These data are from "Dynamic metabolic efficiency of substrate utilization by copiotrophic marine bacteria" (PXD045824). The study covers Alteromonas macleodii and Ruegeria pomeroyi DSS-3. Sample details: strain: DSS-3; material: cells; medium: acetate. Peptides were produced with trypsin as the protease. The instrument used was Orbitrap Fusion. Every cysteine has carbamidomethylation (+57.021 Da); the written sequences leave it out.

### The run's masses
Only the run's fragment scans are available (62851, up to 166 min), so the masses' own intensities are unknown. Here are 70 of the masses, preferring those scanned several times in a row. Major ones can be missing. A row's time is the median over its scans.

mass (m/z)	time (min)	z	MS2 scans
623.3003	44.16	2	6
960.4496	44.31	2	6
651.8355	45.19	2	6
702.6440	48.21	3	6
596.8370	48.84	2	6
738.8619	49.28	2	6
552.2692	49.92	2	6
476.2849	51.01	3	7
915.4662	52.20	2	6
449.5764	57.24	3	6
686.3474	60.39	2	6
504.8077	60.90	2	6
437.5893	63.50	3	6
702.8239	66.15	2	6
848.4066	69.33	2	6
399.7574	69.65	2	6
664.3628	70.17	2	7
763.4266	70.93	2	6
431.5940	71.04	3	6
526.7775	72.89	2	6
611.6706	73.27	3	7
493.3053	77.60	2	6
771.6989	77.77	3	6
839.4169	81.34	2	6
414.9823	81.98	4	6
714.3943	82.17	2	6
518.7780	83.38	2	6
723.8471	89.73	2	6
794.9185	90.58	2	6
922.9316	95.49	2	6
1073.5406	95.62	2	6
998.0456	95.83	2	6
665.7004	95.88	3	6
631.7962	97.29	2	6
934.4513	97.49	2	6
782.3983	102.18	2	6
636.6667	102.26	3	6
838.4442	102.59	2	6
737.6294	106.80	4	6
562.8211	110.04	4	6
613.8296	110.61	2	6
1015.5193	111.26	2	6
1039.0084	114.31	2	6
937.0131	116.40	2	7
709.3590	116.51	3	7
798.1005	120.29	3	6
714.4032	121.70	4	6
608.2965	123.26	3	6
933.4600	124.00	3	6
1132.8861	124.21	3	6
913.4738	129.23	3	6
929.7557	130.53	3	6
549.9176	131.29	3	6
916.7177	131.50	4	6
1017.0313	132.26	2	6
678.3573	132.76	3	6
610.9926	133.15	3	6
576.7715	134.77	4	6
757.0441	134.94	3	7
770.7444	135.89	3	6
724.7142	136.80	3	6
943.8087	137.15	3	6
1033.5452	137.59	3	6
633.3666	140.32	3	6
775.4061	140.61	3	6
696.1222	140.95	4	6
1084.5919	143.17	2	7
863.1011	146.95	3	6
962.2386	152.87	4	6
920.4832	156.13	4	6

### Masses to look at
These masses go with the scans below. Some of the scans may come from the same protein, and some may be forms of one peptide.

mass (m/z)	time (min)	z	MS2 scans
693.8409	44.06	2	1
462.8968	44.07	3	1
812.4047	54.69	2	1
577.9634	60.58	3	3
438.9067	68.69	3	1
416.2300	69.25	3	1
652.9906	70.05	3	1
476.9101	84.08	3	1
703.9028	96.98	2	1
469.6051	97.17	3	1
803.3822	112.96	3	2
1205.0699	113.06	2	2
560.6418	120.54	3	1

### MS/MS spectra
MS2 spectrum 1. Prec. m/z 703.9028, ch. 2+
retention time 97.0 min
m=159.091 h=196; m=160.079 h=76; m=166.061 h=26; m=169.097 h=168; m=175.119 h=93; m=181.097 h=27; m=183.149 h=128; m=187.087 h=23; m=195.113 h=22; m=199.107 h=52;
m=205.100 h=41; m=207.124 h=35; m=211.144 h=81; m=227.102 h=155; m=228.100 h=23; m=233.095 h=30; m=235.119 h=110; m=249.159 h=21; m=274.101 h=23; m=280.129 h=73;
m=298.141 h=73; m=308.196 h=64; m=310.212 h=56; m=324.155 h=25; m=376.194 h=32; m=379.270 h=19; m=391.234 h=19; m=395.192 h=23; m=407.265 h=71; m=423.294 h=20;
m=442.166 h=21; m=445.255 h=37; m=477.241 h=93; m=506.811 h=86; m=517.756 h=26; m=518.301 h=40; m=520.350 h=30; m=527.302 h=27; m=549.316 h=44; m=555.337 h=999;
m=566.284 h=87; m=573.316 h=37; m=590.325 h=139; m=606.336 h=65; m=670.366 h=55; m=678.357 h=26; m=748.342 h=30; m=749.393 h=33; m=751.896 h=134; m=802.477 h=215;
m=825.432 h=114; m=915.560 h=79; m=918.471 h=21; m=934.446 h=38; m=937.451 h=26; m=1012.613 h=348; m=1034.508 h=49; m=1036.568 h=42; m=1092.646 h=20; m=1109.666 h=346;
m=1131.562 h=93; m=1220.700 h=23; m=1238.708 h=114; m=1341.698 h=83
Suggested sequence: APEPPIVILTSNR
Conf.: 0.99
Protein: AAA+ ATPase domain-containing protein (SPO2646, Q5LQ50)
Assigned peaks:
| m/z | ion |
|---|---|
| 175.119 | y1 |
| 376.194 | y3 |
| 477.241 | y4 |
| 590.325 | y5 |
| 802.477 | y7 |
| 915.560 | y8 |
| 1012.613 | y9 |
| 506.811 | y9^2+ |
| 1109.666 | y10 |
| 555.337 | y10^2+ |
| 1238.708 | y11 |
| 169.097 | b2 |
| 298.141 | b3 |
| 395.192 | b4 |
| 1092.646 | y10-NH3 |
| 1220.700 | y11-H2O |
| 280.129 | b3-H2O |
| 183.149 | int. PI-CO |
| 195.113 | int. PP |
| 199.107 | int. PE-CO |
| 211.144 | int. PI |
| 227.102 | int. PE |
| 308.196 | int. PPI |
| 310.212 | int. PIV |
| 324.155 | int. PEP |
| 407.265 | int. PPIV |
| 423.294 | int. PIVI |
| 520.350 | int. PPIVI |

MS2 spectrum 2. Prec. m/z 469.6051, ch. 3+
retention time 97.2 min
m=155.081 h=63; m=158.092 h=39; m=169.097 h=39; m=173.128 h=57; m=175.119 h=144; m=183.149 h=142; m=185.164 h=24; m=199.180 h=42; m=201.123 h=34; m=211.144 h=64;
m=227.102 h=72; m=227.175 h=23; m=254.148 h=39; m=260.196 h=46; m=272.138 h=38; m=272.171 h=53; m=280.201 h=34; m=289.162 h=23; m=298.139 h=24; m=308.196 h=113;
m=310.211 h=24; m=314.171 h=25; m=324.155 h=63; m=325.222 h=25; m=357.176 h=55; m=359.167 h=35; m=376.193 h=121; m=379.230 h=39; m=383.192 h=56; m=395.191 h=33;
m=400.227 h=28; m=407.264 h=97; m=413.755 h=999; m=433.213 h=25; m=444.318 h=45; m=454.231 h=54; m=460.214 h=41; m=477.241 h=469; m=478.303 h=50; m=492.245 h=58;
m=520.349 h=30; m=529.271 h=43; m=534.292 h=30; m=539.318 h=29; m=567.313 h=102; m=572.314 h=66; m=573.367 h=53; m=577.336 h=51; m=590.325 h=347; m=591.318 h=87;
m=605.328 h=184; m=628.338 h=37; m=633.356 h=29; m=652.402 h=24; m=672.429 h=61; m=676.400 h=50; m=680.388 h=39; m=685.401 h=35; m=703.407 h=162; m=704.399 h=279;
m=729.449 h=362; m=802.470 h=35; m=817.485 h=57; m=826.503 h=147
The same neutral mass as scan 1, at another charge and at about the same time. The peaks in common include that scan's b2, b3, b4, y1, y3, y4, y5 and y7.
Suggested sequence: APEPPIVILTSNR
Conf.: 0.99
Protein: AAA+ ATPase domain-containing protein (SPO2646, Q5LQ50)
Assigned peaks:
| m/z | ion |
|---|---|
| 175.119 | y1 |
| 289.162 | y2 |
| 376.193 | y3 |
| 477.241 | y4 |
| 590.325 | y5 |
| 703.407 | y6 |
| 802.470 | y7 |
| 169.097 | b2 |
| 298.139 | b3 |
| 395.191 | b4 |
| 492.245 | b5 |
| 605.328 | b6 |
| 704.399 | b7 |
| 817.485 | b8 |
| 158.092 | y1-NH3 |
| 272.138 | y2-NH3 |
| 359.167 | y3-NH3 |
| 460.214 | y4-NH3 |
| 572.314 | y5-H2O |
| 685.401 | y6-H2O |
| 577.336 | a6 |
| 676.400 | a7 |
| 308.196 | int. PPI |
| 310.211 | int. PIV |
| 324.155 | int. PEP |
| 407.264 | int. PPIV |
| 520.349 | int. PPIVI |
| 534.292 | int. PEPPI |
| 633.356 | int. PEPPIV |

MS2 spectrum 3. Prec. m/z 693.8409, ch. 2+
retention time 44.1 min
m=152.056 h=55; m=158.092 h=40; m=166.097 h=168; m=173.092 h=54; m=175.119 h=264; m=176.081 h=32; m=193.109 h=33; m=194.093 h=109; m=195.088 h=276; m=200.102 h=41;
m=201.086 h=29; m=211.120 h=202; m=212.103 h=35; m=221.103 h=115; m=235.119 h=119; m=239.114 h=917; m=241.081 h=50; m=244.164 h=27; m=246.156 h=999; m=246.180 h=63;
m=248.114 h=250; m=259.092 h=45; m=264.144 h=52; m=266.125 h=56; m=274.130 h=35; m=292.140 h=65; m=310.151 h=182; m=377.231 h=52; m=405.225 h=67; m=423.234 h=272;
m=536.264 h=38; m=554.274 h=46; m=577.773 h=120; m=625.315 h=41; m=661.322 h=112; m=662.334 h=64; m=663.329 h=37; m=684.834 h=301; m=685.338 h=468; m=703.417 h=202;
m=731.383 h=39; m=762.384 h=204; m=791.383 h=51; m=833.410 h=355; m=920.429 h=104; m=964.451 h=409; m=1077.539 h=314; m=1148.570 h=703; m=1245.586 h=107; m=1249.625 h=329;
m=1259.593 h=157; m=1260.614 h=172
Suggested sequence: HTALMATAQTDAR
Conf.: 0.99
Protein: ATP-dependent DNA helicase RecG (recG, Q5LST5)
Assigned peaks:
| m/z | ion |
|---|---|
| 175.119 | y1 |
| 246.156 | y2 |
| 661.322 | y6 |
| 833.410 | y8 |
| 964.451 | y9 |
| 1077.539 | y10 |
| 1148.570 | y11 |
| 1249.625 | y12 |
| 239.114 | b2 |
| 310.151 | b3 |
| 423.234 | b4 |
| 554.274 | b5 |
| 625.315 | b6 |
| 158.092 | y1-NH3 |
| 221.103 | b2-H2O |
| 292.140 | b3-H2O |
| 405.225 | b4-H2O |
| 536.264 | b5-H2O |
| 211.120 | a2 |
| 684.834 | prec-H2O^2+ |
| 173.092 | int. TA |
| 200.102 | int. AQ |
| 685.338 | prec-H2O^2+ isotope |

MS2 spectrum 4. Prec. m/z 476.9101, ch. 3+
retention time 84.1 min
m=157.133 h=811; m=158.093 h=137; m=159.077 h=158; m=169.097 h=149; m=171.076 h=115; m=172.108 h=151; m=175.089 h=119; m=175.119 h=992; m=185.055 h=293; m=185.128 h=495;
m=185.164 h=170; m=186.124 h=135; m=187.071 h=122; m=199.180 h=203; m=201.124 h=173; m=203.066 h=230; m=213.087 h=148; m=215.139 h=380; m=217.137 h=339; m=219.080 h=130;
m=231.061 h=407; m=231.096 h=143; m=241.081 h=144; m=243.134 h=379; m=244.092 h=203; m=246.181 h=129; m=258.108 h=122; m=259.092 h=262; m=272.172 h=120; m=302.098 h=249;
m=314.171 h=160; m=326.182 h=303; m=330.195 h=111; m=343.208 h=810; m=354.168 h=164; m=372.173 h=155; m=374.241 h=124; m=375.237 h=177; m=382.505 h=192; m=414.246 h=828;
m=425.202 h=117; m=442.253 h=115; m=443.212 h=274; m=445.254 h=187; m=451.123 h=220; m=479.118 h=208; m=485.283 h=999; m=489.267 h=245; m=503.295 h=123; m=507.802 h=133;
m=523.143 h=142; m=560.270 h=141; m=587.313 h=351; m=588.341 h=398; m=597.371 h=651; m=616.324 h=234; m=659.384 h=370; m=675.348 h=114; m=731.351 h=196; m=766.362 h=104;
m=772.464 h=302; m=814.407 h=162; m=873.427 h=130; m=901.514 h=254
Suggested sequence: AIEEIAADMAAPAR
Conf.: 0.99
Protein: ATP-dependent DNA helicase RecG (recG, Q5LST5)
Assigned peaks:
| m/z | ion |
|---|---|
| 175.119 | y1 |
| 343.208 | y3 |
| 172.108 | y3^2+ |
| 414.246 | y4 |
| 485.283 | y5 |
| 616.324 | y6 |
| 731.351 | y7 |
| 873.427 | y9 |
| 185.128 | b2 |
| 314.171 | b3 |
| 443.212 | b4 |
| 158.093 | y1-NH3 |
| 326.182 | y3-NH3 |
| 425.202 | b4-H2O |
| 157.133 | a2 |
| 258.108 | int. AAD |
| 354.168 | int. IEE-H2O |
| 372.173 | int. IEE |

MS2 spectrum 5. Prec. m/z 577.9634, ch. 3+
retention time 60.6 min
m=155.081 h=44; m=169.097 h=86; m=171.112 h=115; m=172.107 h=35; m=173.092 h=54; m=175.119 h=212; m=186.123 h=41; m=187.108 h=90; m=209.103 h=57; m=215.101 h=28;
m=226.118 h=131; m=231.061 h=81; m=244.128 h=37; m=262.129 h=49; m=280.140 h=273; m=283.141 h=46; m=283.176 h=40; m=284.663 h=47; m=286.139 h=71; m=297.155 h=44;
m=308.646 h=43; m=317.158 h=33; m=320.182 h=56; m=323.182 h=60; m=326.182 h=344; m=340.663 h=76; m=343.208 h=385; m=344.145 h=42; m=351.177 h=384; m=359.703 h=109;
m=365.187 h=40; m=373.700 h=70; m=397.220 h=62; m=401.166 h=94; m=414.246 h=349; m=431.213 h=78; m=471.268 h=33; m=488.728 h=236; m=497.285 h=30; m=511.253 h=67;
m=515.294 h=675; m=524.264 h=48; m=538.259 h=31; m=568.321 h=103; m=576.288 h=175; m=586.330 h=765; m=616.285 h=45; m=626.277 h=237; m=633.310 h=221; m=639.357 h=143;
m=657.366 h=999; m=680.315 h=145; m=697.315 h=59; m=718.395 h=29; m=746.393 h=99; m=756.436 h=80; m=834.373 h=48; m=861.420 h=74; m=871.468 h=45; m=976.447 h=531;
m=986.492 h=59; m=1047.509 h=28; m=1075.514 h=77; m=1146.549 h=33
Suggested sequence: AAHAPQGLDDVAATAPAR
Conf.: 0.99
Protein: ATP-dependent DNA helicase RecG (recG, Q5LST5)
Assigned peaks:
| m/z | ion |
|---|---|
| 175.119 | y1 |
| 343.208 | y3 |
| 172.107 | y3^2+ |
| 414.246 | y4 |
| 515.294 | y5 |
| 586.330 | y6 |
| 657.366 | y7 |
| 756.436 | y8 |
| 871.468 | y9 |
| 986.492 | y10 |
| 280.140 | b3 |
| 351.177 | b4 |
| 576.288 | b6 |
| 633.310 | b7 |
| 317.158 | b7^2+ |
| 746.393 | b8 |
| 373.700 | b8^2+ |
| 861.420 | b9 |
| 431.213 | b9^2+ |
| 976.447 | b10 |
| 488.728 | b10^2+ |
| 1075.514 | b11 |
| 538.259 | b11^2+ |
| 1146.549 | b12 |
| 326.182 | y3-NH3 |
| 397.220 | y4-NH3 |
| 497.285 | y5-H2O |
| 568.321 | y6-H2O |
| 284.663 | y6-H2O^2+ |
| 639.357 | y7-H2O |
| 320.182 | y7-H2O^2+ |
| 262.129 | b3-H2O |
| 616.285 | b7-NH3 |
| 308.646 | b7-NH3^2+ |
| 365.187 | b8-NH3^2+ |
| 323.182 | a4 |
| 718.395 | a8 |
| 155.081 | int. AT-H2O |
| 169.097 | int. AP |
| 171.112 | int. GL |
| 173.092 | int. AT |
| 187.108 | int. DV-CO |
| 209.103 | int. AH |
| 215.101 | int. DV |
| 226.118 | int. PQ |
| 231.061 | int. DD |
| 244.128 | int. AAT |
| 283.141 | int. PQG |
| 286.139 | int. GLD |
| 297.155 | int. APQ |
| 344.145 | int. LDD |
| 401.166 | int. GLDD |
| 511.253 | int. PQGLD |
| 626.277 | int. PQGLDD |

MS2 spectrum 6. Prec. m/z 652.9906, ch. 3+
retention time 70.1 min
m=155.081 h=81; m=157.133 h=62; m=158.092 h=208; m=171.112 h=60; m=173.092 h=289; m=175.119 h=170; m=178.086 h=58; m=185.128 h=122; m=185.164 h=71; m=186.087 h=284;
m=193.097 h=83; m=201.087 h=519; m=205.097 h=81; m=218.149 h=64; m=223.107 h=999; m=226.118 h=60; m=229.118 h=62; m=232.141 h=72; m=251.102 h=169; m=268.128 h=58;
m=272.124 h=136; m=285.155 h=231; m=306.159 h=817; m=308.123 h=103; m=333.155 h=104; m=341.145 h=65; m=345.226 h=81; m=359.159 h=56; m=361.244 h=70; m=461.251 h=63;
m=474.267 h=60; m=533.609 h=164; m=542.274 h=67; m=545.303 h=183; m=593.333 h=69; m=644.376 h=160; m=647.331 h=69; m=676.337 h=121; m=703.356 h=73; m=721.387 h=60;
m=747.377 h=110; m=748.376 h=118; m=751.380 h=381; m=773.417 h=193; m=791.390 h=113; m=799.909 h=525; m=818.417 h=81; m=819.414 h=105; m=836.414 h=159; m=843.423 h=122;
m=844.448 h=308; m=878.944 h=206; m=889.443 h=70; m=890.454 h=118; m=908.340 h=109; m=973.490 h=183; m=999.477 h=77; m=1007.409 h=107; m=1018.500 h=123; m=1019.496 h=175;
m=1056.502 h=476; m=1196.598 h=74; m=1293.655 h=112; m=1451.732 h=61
Suggested sequence: AEASPPSARPFVAGTPDMR
Conf.: 0.90
Protein: Transcriptional regulator, GntR family (SPO3185, Q5LNL8)
Assigned peaks:
| m/z | ion |
|---|---|
| 175.119 | y1 |
| 306.159 | y2 |
| 751.380 | y14^2+ |
| 799.909 | y15^2+ |
| 843.423 | y16^2+ |
| 878.944 | y17^2+ |
| 201.087 | b2 |
| 272.124 | b3 |
| 359.159 | b4 |
| 158.092 | y1-NH3 |
| 791.390 | y15-NH3^2+ |
| 341.145 | b4-H2O |
| 173.092 | a2 |

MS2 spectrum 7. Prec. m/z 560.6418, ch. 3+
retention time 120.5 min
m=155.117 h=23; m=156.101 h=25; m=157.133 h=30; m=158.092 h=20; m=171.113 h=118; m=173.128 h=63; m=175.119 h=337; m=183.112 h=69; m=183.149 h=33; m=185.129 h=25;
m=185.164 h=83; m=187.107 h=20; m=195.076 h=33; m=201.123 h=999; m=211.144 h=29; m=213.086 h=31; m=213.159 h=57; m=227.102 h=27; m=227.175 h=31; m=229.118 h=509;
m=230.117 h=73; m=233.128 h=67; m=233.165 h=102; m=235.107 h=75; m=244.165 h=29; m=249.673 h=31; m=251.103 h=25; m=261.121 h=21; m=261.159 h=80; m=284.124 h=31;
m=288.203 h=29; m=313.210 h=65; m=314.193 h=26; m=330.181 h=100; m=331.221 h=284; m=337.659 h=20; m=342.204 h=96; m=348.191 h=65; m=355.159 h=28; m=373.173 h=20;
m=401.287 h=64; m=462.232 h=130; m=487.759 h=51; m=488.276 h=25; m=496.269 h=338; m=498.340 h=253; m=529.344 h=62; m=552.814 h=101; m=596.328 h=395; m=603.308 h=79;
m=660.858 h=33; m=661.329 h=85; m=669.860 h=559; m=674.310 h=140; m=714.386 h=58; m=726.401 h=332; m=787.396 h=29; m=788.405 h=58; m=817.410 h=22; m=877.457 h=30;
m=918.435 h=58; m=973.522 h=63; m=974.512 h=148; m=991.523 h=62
Suggested sequence: DLLFSLPYSVVDRR
Conf.: 0.99
Protein: ATP-dependent DNA helicase RecG (recG, Q5LST5)
Assigned peaks:
| m/z | ion |
|---|---|
| 175.119 | y1 |
| 331.221 | y2 |
| 991.523 | y8 |
| 496.269 | y8^2+ |
| 552.814 | y9^2+ |
| 596.328 | y10^2+ |
| 669.860 | y11^2+ |
| 726.401 | y12^2+ |
| 229.118 | b2 |
| 342.204 | b3 |
| 158.092 | y1-NH3 |
| 313.210 | y2-H2O |
| 314.193 | y2-NH3 |
| 714.386 | y6-NH3 |
| 877.457 | y7-NH3 |
| 973.522 | y8-H2O |
| 974.512 | y8-NH3 |
| 487.759 | y8-NH3^2+ |
| 660.858 | y11-H2O^2+ |
| 201.123 | a2 |
| 183.149 | int. LP-CO |
| 187.107 | int. SV |
| 211.144 | int. LP |
| 227.175 | int. LL |
| 233.128 | int. PY-CO |
| 233.165 | int. LF-CO |
| 235.107 | int. FS |
| 251.103 | int. YS |
| 261.121 | int. PY |
| 261.159 | int. LF |
| 330.181 | int. LFS-H2O |
| 348.191 | int. LFS |

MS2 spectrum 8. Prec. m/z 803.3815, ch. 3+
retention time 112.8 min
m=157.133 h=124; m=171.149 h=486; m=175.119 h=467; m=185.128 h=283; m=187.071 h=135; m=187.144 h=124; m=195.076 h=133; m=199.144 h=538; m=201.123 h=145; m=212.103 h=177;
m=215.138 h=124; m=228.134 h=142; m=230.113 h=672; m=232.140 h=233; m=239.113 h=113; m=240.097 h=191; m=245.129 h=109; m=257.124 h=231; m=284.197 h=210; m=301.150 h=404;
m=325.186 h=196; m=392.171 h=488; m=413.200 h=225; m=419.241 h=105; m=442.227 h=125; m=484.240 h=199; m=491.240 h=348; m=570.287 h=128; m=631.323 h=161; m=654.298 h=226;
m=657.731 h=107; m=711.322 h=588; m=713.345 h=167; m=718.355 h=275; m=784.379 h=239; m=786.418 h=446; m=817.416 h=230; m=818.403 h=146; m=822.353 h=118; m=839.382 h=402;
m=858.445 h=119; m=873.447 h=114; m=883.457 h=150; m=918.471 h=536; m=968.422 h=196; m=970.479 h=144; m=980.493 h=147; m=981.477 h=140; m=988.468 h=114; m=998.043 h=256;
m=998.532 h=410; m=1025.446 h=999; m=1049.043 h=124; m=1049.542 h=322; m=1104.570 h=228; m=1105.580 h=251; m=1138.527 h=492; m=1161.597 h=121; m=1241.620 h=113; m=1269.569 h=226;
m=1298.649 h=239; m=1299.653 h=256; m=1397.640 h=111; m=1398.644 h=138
Suggested sequence: TQAPSIDAVQQMLGEQGYVCGR
Conf.: 0.99
Protein: AAA+ ATPase domain-containing protein (SPO2646, Q5LQ50)
Assigned peaks:
| m/z | ion |
|---|---|
| 175.119 | y1 |
| 232.140 | y2 |
| 392.171 | y3 |
| 491.240 | y4 |
| 654.298 | y5 |
| 711.322 | y6 |
| 839.382 | y7 |
| 968.422 | y8 |
| 1025.446 | y9 |
| 1138.527 | y10 |
| 1269.569 | y11 |
| 1397.640 | y12 |
| 230.113 | b2 |
| 301.150 | b3 |
| 713.345 | b7 |
| 784.379 | b8 |
| 883.457 | b9 |
| 822.353 | y7-NH3 |
| 212.103 | b2-H2O |
| 187.071 | int. DA |
| 201.123 | int. SI |
| 228.134 | int. VQ |
| 245.129 | int. ML |
| 257.124 | int. QQ |
| 413.200 | int. PSID |
| 484.240 | int. PSIDA |
| 1398.644 | y12 isotope |

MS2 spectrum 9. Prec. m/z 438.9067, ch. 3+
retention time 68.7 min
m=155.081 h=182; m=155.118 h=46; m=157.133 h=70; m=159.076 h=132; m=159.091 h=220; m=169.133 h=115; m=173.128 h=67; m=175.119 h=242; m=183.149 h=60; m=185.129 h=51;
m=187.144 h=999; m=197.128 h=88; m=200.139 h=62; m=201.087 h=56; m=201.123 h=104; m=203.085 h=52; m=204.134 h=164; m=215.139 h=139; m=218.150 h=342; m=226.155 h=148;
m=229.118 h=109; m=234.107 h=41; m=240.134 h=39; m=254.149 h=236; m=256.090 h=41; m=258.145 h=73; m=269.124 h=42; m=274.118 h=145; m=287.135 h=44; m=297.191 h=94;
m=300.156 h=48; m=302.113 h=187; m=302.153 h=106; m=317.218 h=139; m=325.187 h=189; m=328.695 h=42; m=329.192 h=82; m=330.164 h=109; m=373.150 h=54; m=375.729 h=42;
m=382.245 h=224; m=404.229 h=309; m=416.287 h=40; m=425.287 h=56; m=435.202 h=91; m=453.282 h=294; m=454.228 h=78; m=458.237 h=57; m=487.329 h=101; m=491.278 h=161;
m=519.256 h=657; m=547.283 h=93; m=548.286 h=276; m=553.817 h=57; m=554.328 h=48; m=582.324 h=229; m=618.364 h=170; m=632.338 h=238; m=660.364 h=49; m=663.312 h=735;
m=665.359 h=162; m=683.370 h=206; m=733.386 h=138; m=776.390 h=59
Suggested sequence: KPGVAETIDWAK
Conf.: 0.99
Protein: AAA+ ATPase domain-containing protein (SPO2646, Q5LQ50)
Assigned peaks:
| m/z | ion |
|---|---|
| 218.150 | y2 |
| 404.229 | y3 |
| 519.256 | y4 |
| 632.338 | y5 |
| 733.386 | y6 |
| 226.155 | b2 |
| 382.245 | b4 |
| 453.282 | b5 |
| 582.324 | b6 |
| 683.370 | b7 |
| 200.139 | y2-H2O |
| 201.123 | y2-NH3 |
| 458.237 | y8-H2O^2+ |
| 665.359 | b7-H2O |
| 425.287 | a5 |
| 554.328 | a6 |
| 254.149 | int. PGV |
| 300.156 | int. VAE |
| 325.187 | int. PGVA |
| 330.164 | int. TID |
| 373.150 | int. DWA |
| 454.228 | int. PGVAE |
| 159.091 | immonium W |

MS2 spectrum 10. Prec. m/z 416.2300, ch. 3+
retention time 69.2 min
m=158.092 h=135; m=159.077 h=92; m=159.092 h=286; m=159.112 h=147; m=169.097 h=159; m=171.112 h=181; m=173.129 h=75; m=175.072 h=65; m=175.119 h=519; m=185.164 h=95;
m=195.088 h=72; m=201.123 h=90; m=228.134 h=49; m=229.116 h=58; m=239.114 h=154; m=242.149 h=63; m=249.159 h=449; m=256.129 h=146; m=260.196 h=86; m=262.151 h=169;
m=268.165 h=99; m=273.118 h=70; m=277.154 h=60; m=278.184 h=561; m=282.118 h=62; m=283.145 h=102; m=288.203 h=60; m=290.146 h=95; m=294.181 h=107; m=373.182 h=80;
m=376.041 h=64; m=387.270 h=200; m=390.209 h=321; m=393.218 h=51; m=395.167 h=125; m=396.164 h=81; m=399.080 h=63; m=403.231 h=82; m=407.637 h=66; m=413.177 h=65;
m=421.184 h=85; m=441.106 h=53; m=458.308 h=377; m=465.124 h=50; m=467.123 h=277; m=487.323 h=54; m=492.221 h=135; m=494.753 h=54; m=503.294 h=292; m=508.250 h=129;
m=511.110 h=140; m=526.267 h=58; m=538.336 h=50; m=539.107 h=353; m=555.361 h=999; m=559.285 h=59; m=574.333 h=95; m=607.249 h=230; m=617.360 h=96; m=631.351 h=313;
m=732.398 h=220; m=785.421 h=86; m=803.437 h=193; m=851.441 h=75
Suggested sequence: GISSVATGALQSR
Conf.: 0.99
Protein: ATP-dependent DNA helicase RecG (recG, Q5LST5)
Assigned peaks:
| m/z | ion |
|---|---|
| 175.119 | y1 |
| 262.151 | y2 |
| 390.209 | y3 |
| 503.294 | y4 |
| 574.333 | y5 |
| 631.351 | y6 |
| 732.398 | y7 |
| 803.437 | y8 |
| 171.112 | b2 |
| 158.092 | y1-NH3 |
| 373.182 | y3-NH3 |
| 785.421 | y8-H2O |
| 393.218 | y8-H2O^2+ |
| 242.149 | int. GAL |
Looks chimeric with: THSSILDAMDR, charge 3, m/z 415.87; its peaks: b2 239.114, y2 290.146, b4 413.177, y3 421.184, y4 492.221, y5 607.249

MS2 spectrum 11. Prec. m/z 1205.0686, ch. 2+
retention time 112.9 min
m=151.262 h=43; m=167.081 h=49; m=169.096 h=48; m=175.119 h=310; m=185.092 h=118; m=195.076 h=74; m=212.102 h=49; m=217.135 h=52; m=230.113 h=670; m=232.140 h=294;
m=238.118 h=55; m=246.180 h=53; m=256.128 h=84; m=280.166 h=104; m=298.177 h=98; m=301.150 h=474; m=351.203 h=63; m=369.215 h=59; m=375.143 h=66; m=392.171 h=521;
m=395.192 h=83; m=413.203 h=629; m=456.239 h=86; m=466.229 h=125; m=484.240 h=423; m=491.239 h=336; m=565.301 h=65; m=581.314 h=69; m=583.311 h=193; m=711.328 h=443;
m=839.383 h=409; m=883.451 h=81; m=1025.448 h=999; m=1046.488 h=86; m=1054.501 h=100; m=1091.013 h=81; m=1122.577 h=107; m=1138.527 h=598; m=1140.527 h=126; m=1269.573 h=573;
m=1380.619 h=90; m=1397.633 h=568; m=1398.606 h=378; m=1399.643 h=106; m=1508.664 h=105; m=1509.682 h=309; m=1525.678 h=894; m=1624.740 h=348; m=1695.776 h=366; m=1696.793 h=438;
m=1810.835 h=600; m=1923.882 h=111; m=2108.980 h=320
Suggested sequence: TQAPSIDAVQQMLGEQGYVCGR via the M+1 peak
Conf.: 0.99
Protein: AAA+ ATPase domain-containing protein (SPO2646, Q5LQ50)
Assigned peaks:
| m/z | ion |
|---|---|
| 175.119 | y1 |
| 232.140 | y2 |
| 392.171 | y3 |
| 491.239 | y4 |
| 711.328 | y6 |
| 839.383 | y7 |
| 1025.448 | y9 |
| 1138.527 | y10 |
| 1269.573 | y11 |
| 1397.633 | y12 |
| 1525.678 | y13 |
| 1624.740 | y14 |
| 1695.776 | y15 |
| 1810.835 | y16 |
| 1923.882 | y17 |
| 1054.501 | y19^2+ |
| 230.113 | b2 |
| 301.150 | b3 |
| 883.451 | b9 |
| 375.143 | y3-NH3 |
| 1380.619 | y12-NH3 |
| 1508.664 | y13-NH3 |
| 212.102 | b2-H2O |
| 167.081 | int. PS-H2O |
| 169.096 | int. AP |
| 185.092 | int. PS |
| 238.118 | int. APS-H2O |
| 256.128 | int. APS |
| 280.166 | int. PSI-H2O |
| 298.177 | int. PSI |
| 369.215 | int. APSI |
| 413.203 | int. PSID |
| 484.240 | int. PSIDA |
| 583.311 | int. PSIDAV |
| 1696.793 | y15 isotope |

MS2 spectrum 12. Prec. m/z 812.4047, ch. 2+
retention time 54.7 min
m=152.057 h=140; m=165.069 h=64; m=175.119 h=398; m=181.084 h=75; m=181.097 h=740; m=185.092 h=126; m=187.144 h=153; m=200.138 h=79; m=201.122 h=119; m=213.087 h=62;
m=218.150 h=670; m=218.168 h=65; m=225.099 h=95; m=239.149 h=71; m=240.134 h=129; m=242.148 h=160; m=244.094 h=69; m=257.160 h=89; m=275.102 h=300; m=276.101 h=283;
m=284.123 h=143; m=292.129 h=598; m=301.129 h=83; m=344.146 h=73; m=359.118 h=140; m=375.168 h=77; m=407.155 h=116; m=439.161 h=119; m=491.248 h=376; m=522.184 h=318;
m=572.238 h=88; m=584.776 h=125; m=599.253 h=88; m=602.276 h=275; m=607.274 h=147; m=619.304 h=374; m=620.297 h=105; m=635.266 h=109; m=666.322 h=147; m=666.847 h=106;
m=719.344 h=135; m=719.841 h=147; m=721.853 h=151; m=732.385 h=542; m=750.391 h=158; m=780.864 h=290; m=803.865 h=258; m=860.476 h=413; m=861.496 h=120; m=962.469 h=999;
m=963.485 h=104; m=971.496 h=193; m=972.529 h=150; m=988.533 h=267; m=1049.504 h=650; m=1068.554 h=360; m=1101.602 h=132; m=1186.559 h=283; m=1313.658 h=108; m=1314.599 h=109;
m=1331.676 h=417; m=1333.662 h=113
Suggested sequence: YQDDIQKLQGSEAK via the M+1 peak
Conf.: 0.99
Protein: AAA+ ATPase domain-containing protein (SPO2646, Q5LQ50)
Assigned peaks:
| m/z | ion |
|---|---|
| 218.150 | y2 |
| 491.248 | y5 |
| 619.304 | y6 |
| 732.385 | y7 |
| 860.476 | y8 |
| 988.533 | y9 |
| 1331.676 | y12 |
| 292.129 | b2 |
| 407.155 | b3 |
| 522.184 | b4 |
| 635.266 | b5 |
| 200.138 | y2-H2O |
| 201.122 | y2-NH3 |
| 602.276 | y6-NH3 |
| 1313.658 | y12-H2O |
| 721.853 | y13-NH3^2+ |
| 275.102 | b2-NH3 |
| 607.274 | a5 |
| 344.146 | int. DDI |
| 359.118 | int. QDD |

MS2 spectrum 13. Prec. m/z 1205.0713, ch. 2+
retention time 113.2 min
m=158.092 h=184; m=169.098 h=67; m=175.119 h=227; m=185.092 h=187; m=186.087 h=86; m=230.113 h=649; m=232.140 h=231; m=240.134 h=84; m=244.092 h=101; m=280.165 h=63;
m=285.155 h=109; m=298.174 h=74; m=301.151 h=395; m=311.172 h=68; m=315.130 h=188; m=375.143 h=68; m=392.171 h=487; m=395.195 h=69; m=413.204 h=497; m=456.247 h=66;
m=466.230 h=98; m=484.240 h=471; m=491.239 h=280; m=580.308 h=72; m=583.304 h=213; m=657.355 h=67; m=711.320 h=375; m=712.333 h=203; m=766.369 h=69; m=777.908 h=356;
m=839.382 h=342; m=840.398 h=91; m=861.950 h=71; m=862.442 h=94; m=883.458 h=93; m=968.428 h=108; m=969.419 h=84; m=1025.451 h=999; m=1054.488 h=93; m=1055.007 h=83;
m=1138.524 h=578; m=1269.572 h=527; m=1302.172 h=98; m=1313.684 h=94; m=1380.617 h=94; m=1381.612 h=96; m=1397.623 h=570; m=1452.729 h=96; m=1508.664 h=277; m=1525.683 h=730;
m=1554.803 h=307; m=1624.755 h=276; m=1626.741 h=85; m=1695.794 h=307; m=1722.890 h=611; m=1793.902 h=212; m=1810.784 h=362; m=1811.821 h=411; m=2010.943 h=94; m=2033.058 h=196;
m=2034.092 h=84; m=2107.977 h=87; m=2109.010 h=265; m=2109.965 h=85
Suggested sequence: TQAPSIDAVQQMLGEQGYVCGR via the M+1 peak
Conf.: 0.99
Protein: AAA+ ATPase domain-containing protein (SPO2646, Q5LQ50)
Assigned peaks:
| m/z | ion |
|---|---|
| 175.119 | y1 |
| 232.140 | y2 |
| 392.171 | y3 |
| 491.239 | y4 |
| 711.320 | y6 |
| 839.382 | y7 |
| 968.428 | y8 |
| 1025.451 | y9 |
| 1138.524 | y10 |
| 1269.572 | y11 |
| 1397.623 | y12 |
| 1525.683 | y13 |
| 1624.755 | y14 |
| 1695.794 | y15 |
| 2010.943 | y18 |
| 2107.977 | y19 |
| 1054.488 | y19^2+ |
| 230.113 | b2 |
| 301.151 | b3 |
| 883.458 | b9 |
| 158.092 | y1-NH3 |
| 375.143 | y3-NH3 |
| 1380.617 | y12-NH3 |
| 1508.664 | y13-NH3 |
| 580.308 | b6-H2O |
| 766.369 | b8-H2O |
| 169.098 | int. AP |
| 185.092 | int. PS |
| 186.087 | int. QG |
| 280.165 | int. PSI-H2O |
| 298.174 | int. PSI |
| 315.130 | int. GEQ |
| 413.204 | int. PSID |
| 484.240 | int. PSIDA |
| 583.304 | int. PSIDAV |
| 1381.612 | y12-NH3 isotope |

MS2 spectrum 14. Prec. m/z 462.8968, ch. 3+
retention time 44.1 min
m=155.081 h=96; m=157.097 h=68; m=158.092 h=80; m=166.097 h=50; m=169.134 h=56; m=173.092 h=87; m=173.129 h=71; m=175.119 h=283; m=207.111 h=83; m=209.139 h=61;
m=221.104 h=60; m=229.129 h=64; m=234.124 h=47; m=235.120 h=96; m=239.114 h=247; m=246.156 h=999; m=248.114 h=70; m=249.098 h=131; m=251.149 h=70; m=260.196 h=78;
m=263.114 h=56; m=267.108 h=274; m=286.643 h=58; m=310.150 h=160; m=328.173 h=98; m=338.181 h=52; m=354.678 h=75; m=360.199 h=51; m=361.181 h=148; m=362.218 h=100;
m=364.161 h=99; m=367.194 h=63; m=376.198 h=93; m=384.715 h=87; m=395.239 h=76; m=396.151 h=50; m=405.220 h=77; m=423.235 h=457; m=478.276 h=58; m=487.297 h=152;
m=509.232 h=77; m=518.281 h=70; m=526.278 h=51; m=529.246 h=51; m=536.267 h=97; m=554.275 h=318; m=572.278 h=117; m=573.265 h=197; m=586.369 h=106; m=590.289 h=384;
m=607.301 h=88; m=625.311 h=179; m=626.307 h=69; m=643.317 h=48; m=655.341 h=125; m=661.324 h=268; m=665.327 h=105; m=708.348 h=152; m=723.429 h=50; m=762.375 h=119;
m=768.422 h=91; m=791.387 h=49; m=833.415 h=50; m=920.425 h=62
Same neutral mass as scan 3, in a different charge state and at about the same time. The peaks in common include scan 3's b3, b4, b5, b6, y1, y2, y6 and y8.
Suggested sequence: HTALMATAQTDAR
Conf.: 0.99
Protein: ATP-dependent DNA helicase RecG (recG, Q5LST5)
Assigned peaks:
| m/z | ion |
|---|---|
| 175.119 | y1 |
| 246.156 | y2 |
| 361.181 | y3 |
| 590.289 | y5 |
| 661.324 | y6 |
| 762.375 | y7 |
| 833.415 | y8 |
| 239.114 | b2 |
| 310.150 | b3 |
| 423.235 | b4 |
| 554.275 | b5 |
| 625.311 | b6 |
| 158.092 | y1-NH3 |
| 229.129 | y2-NH3 |
| 572.278 | y5-H2O |
| 573.265 | y5-NH3 |
| 286.643 | y5-H2O^2+ |
| 643.317 | y6-H2O |
| 221.104 | b2-H2O |
| 405.220 | b4-H2O |
| 536.267 | b5-H2O |
| 607.301 | b6-H2O |
| 708.348 | b7-H2O |
| 354.678 | b7-H2O^2+ |
| 395.239 | a4 |
| 526.278 | a5 |
| 155.081 | int. TA-H2O |
| 173.092 | int. TA |
Looks chimeric with: TVHVALGAR, charge 2, m/z 462.27; its peaks: b3 338.181, y5 487.297, y6 586.369, y7 723.429

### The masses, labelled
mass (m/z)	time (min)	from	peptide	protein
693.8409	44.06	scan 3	HTALMATAQTDAR	recG
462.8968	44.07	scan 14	HTALMATAQTDAR	recG
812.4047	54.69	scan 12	YQDDIQKLQGSEAK via the M+1 peak	AAA+ ATPase domain-containing protein (Q5LQ50)
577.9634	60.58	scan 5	AAHAPQGLDDVAATAPAR	recG
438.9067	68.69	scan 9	KPGVAETIDWAK	AAA+ ATPase domain-containing protein (Q5LQ50)
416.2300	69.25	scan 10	GISSVATGALQSR	recG
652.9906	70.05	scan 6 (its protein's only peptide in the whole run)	AEASPPSARPFVAGTPDMR	Transcriptional regulator, GntR family (Q5LNL8) (rests on one peptide)
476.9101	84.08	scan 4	AIEEIAADMAAPAR	recG
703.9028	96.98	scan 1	APEPPIVILTSNR	AAA+ ATPase domain-containing protein (Q5LQ50)
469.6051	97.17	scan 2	APEPPIVILTSNR	AAA+ ATPase domain-containing protein (Q5LQ50)
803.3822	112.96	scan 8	TQAPSIDAVQQMLGEQGYVCGR	AAA+ ATPase domain-containing protein (Q5LQ50)
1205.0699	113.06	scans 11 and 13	TQAPSIDAVQQMLGEQGYVCGR via the M+1 peak	AAA+ ATPase domain-containing protein (Q5LQ50)
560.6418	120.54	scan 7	DLLFSLPYSVVDRR	recG

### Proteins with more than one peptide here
- Scans 1, 2, 8, 9, 11, 12 and 13: 4 peptides of AAA+ ATPase domain-containing protein (SPO2646, Q5LQ50). These scans cover residues 2-23, 169-181, 240-251 and 276-289 of its 302 residues.
- Scans 3, 4, 5, 7, 10 and 14: 5 peptides of ATP-dependent DNA helicase RecG (recG, Q5LST5). These scans cover residues 39-52, 203-220, 247-259, 275-288 and 648-660 of its 696 residues.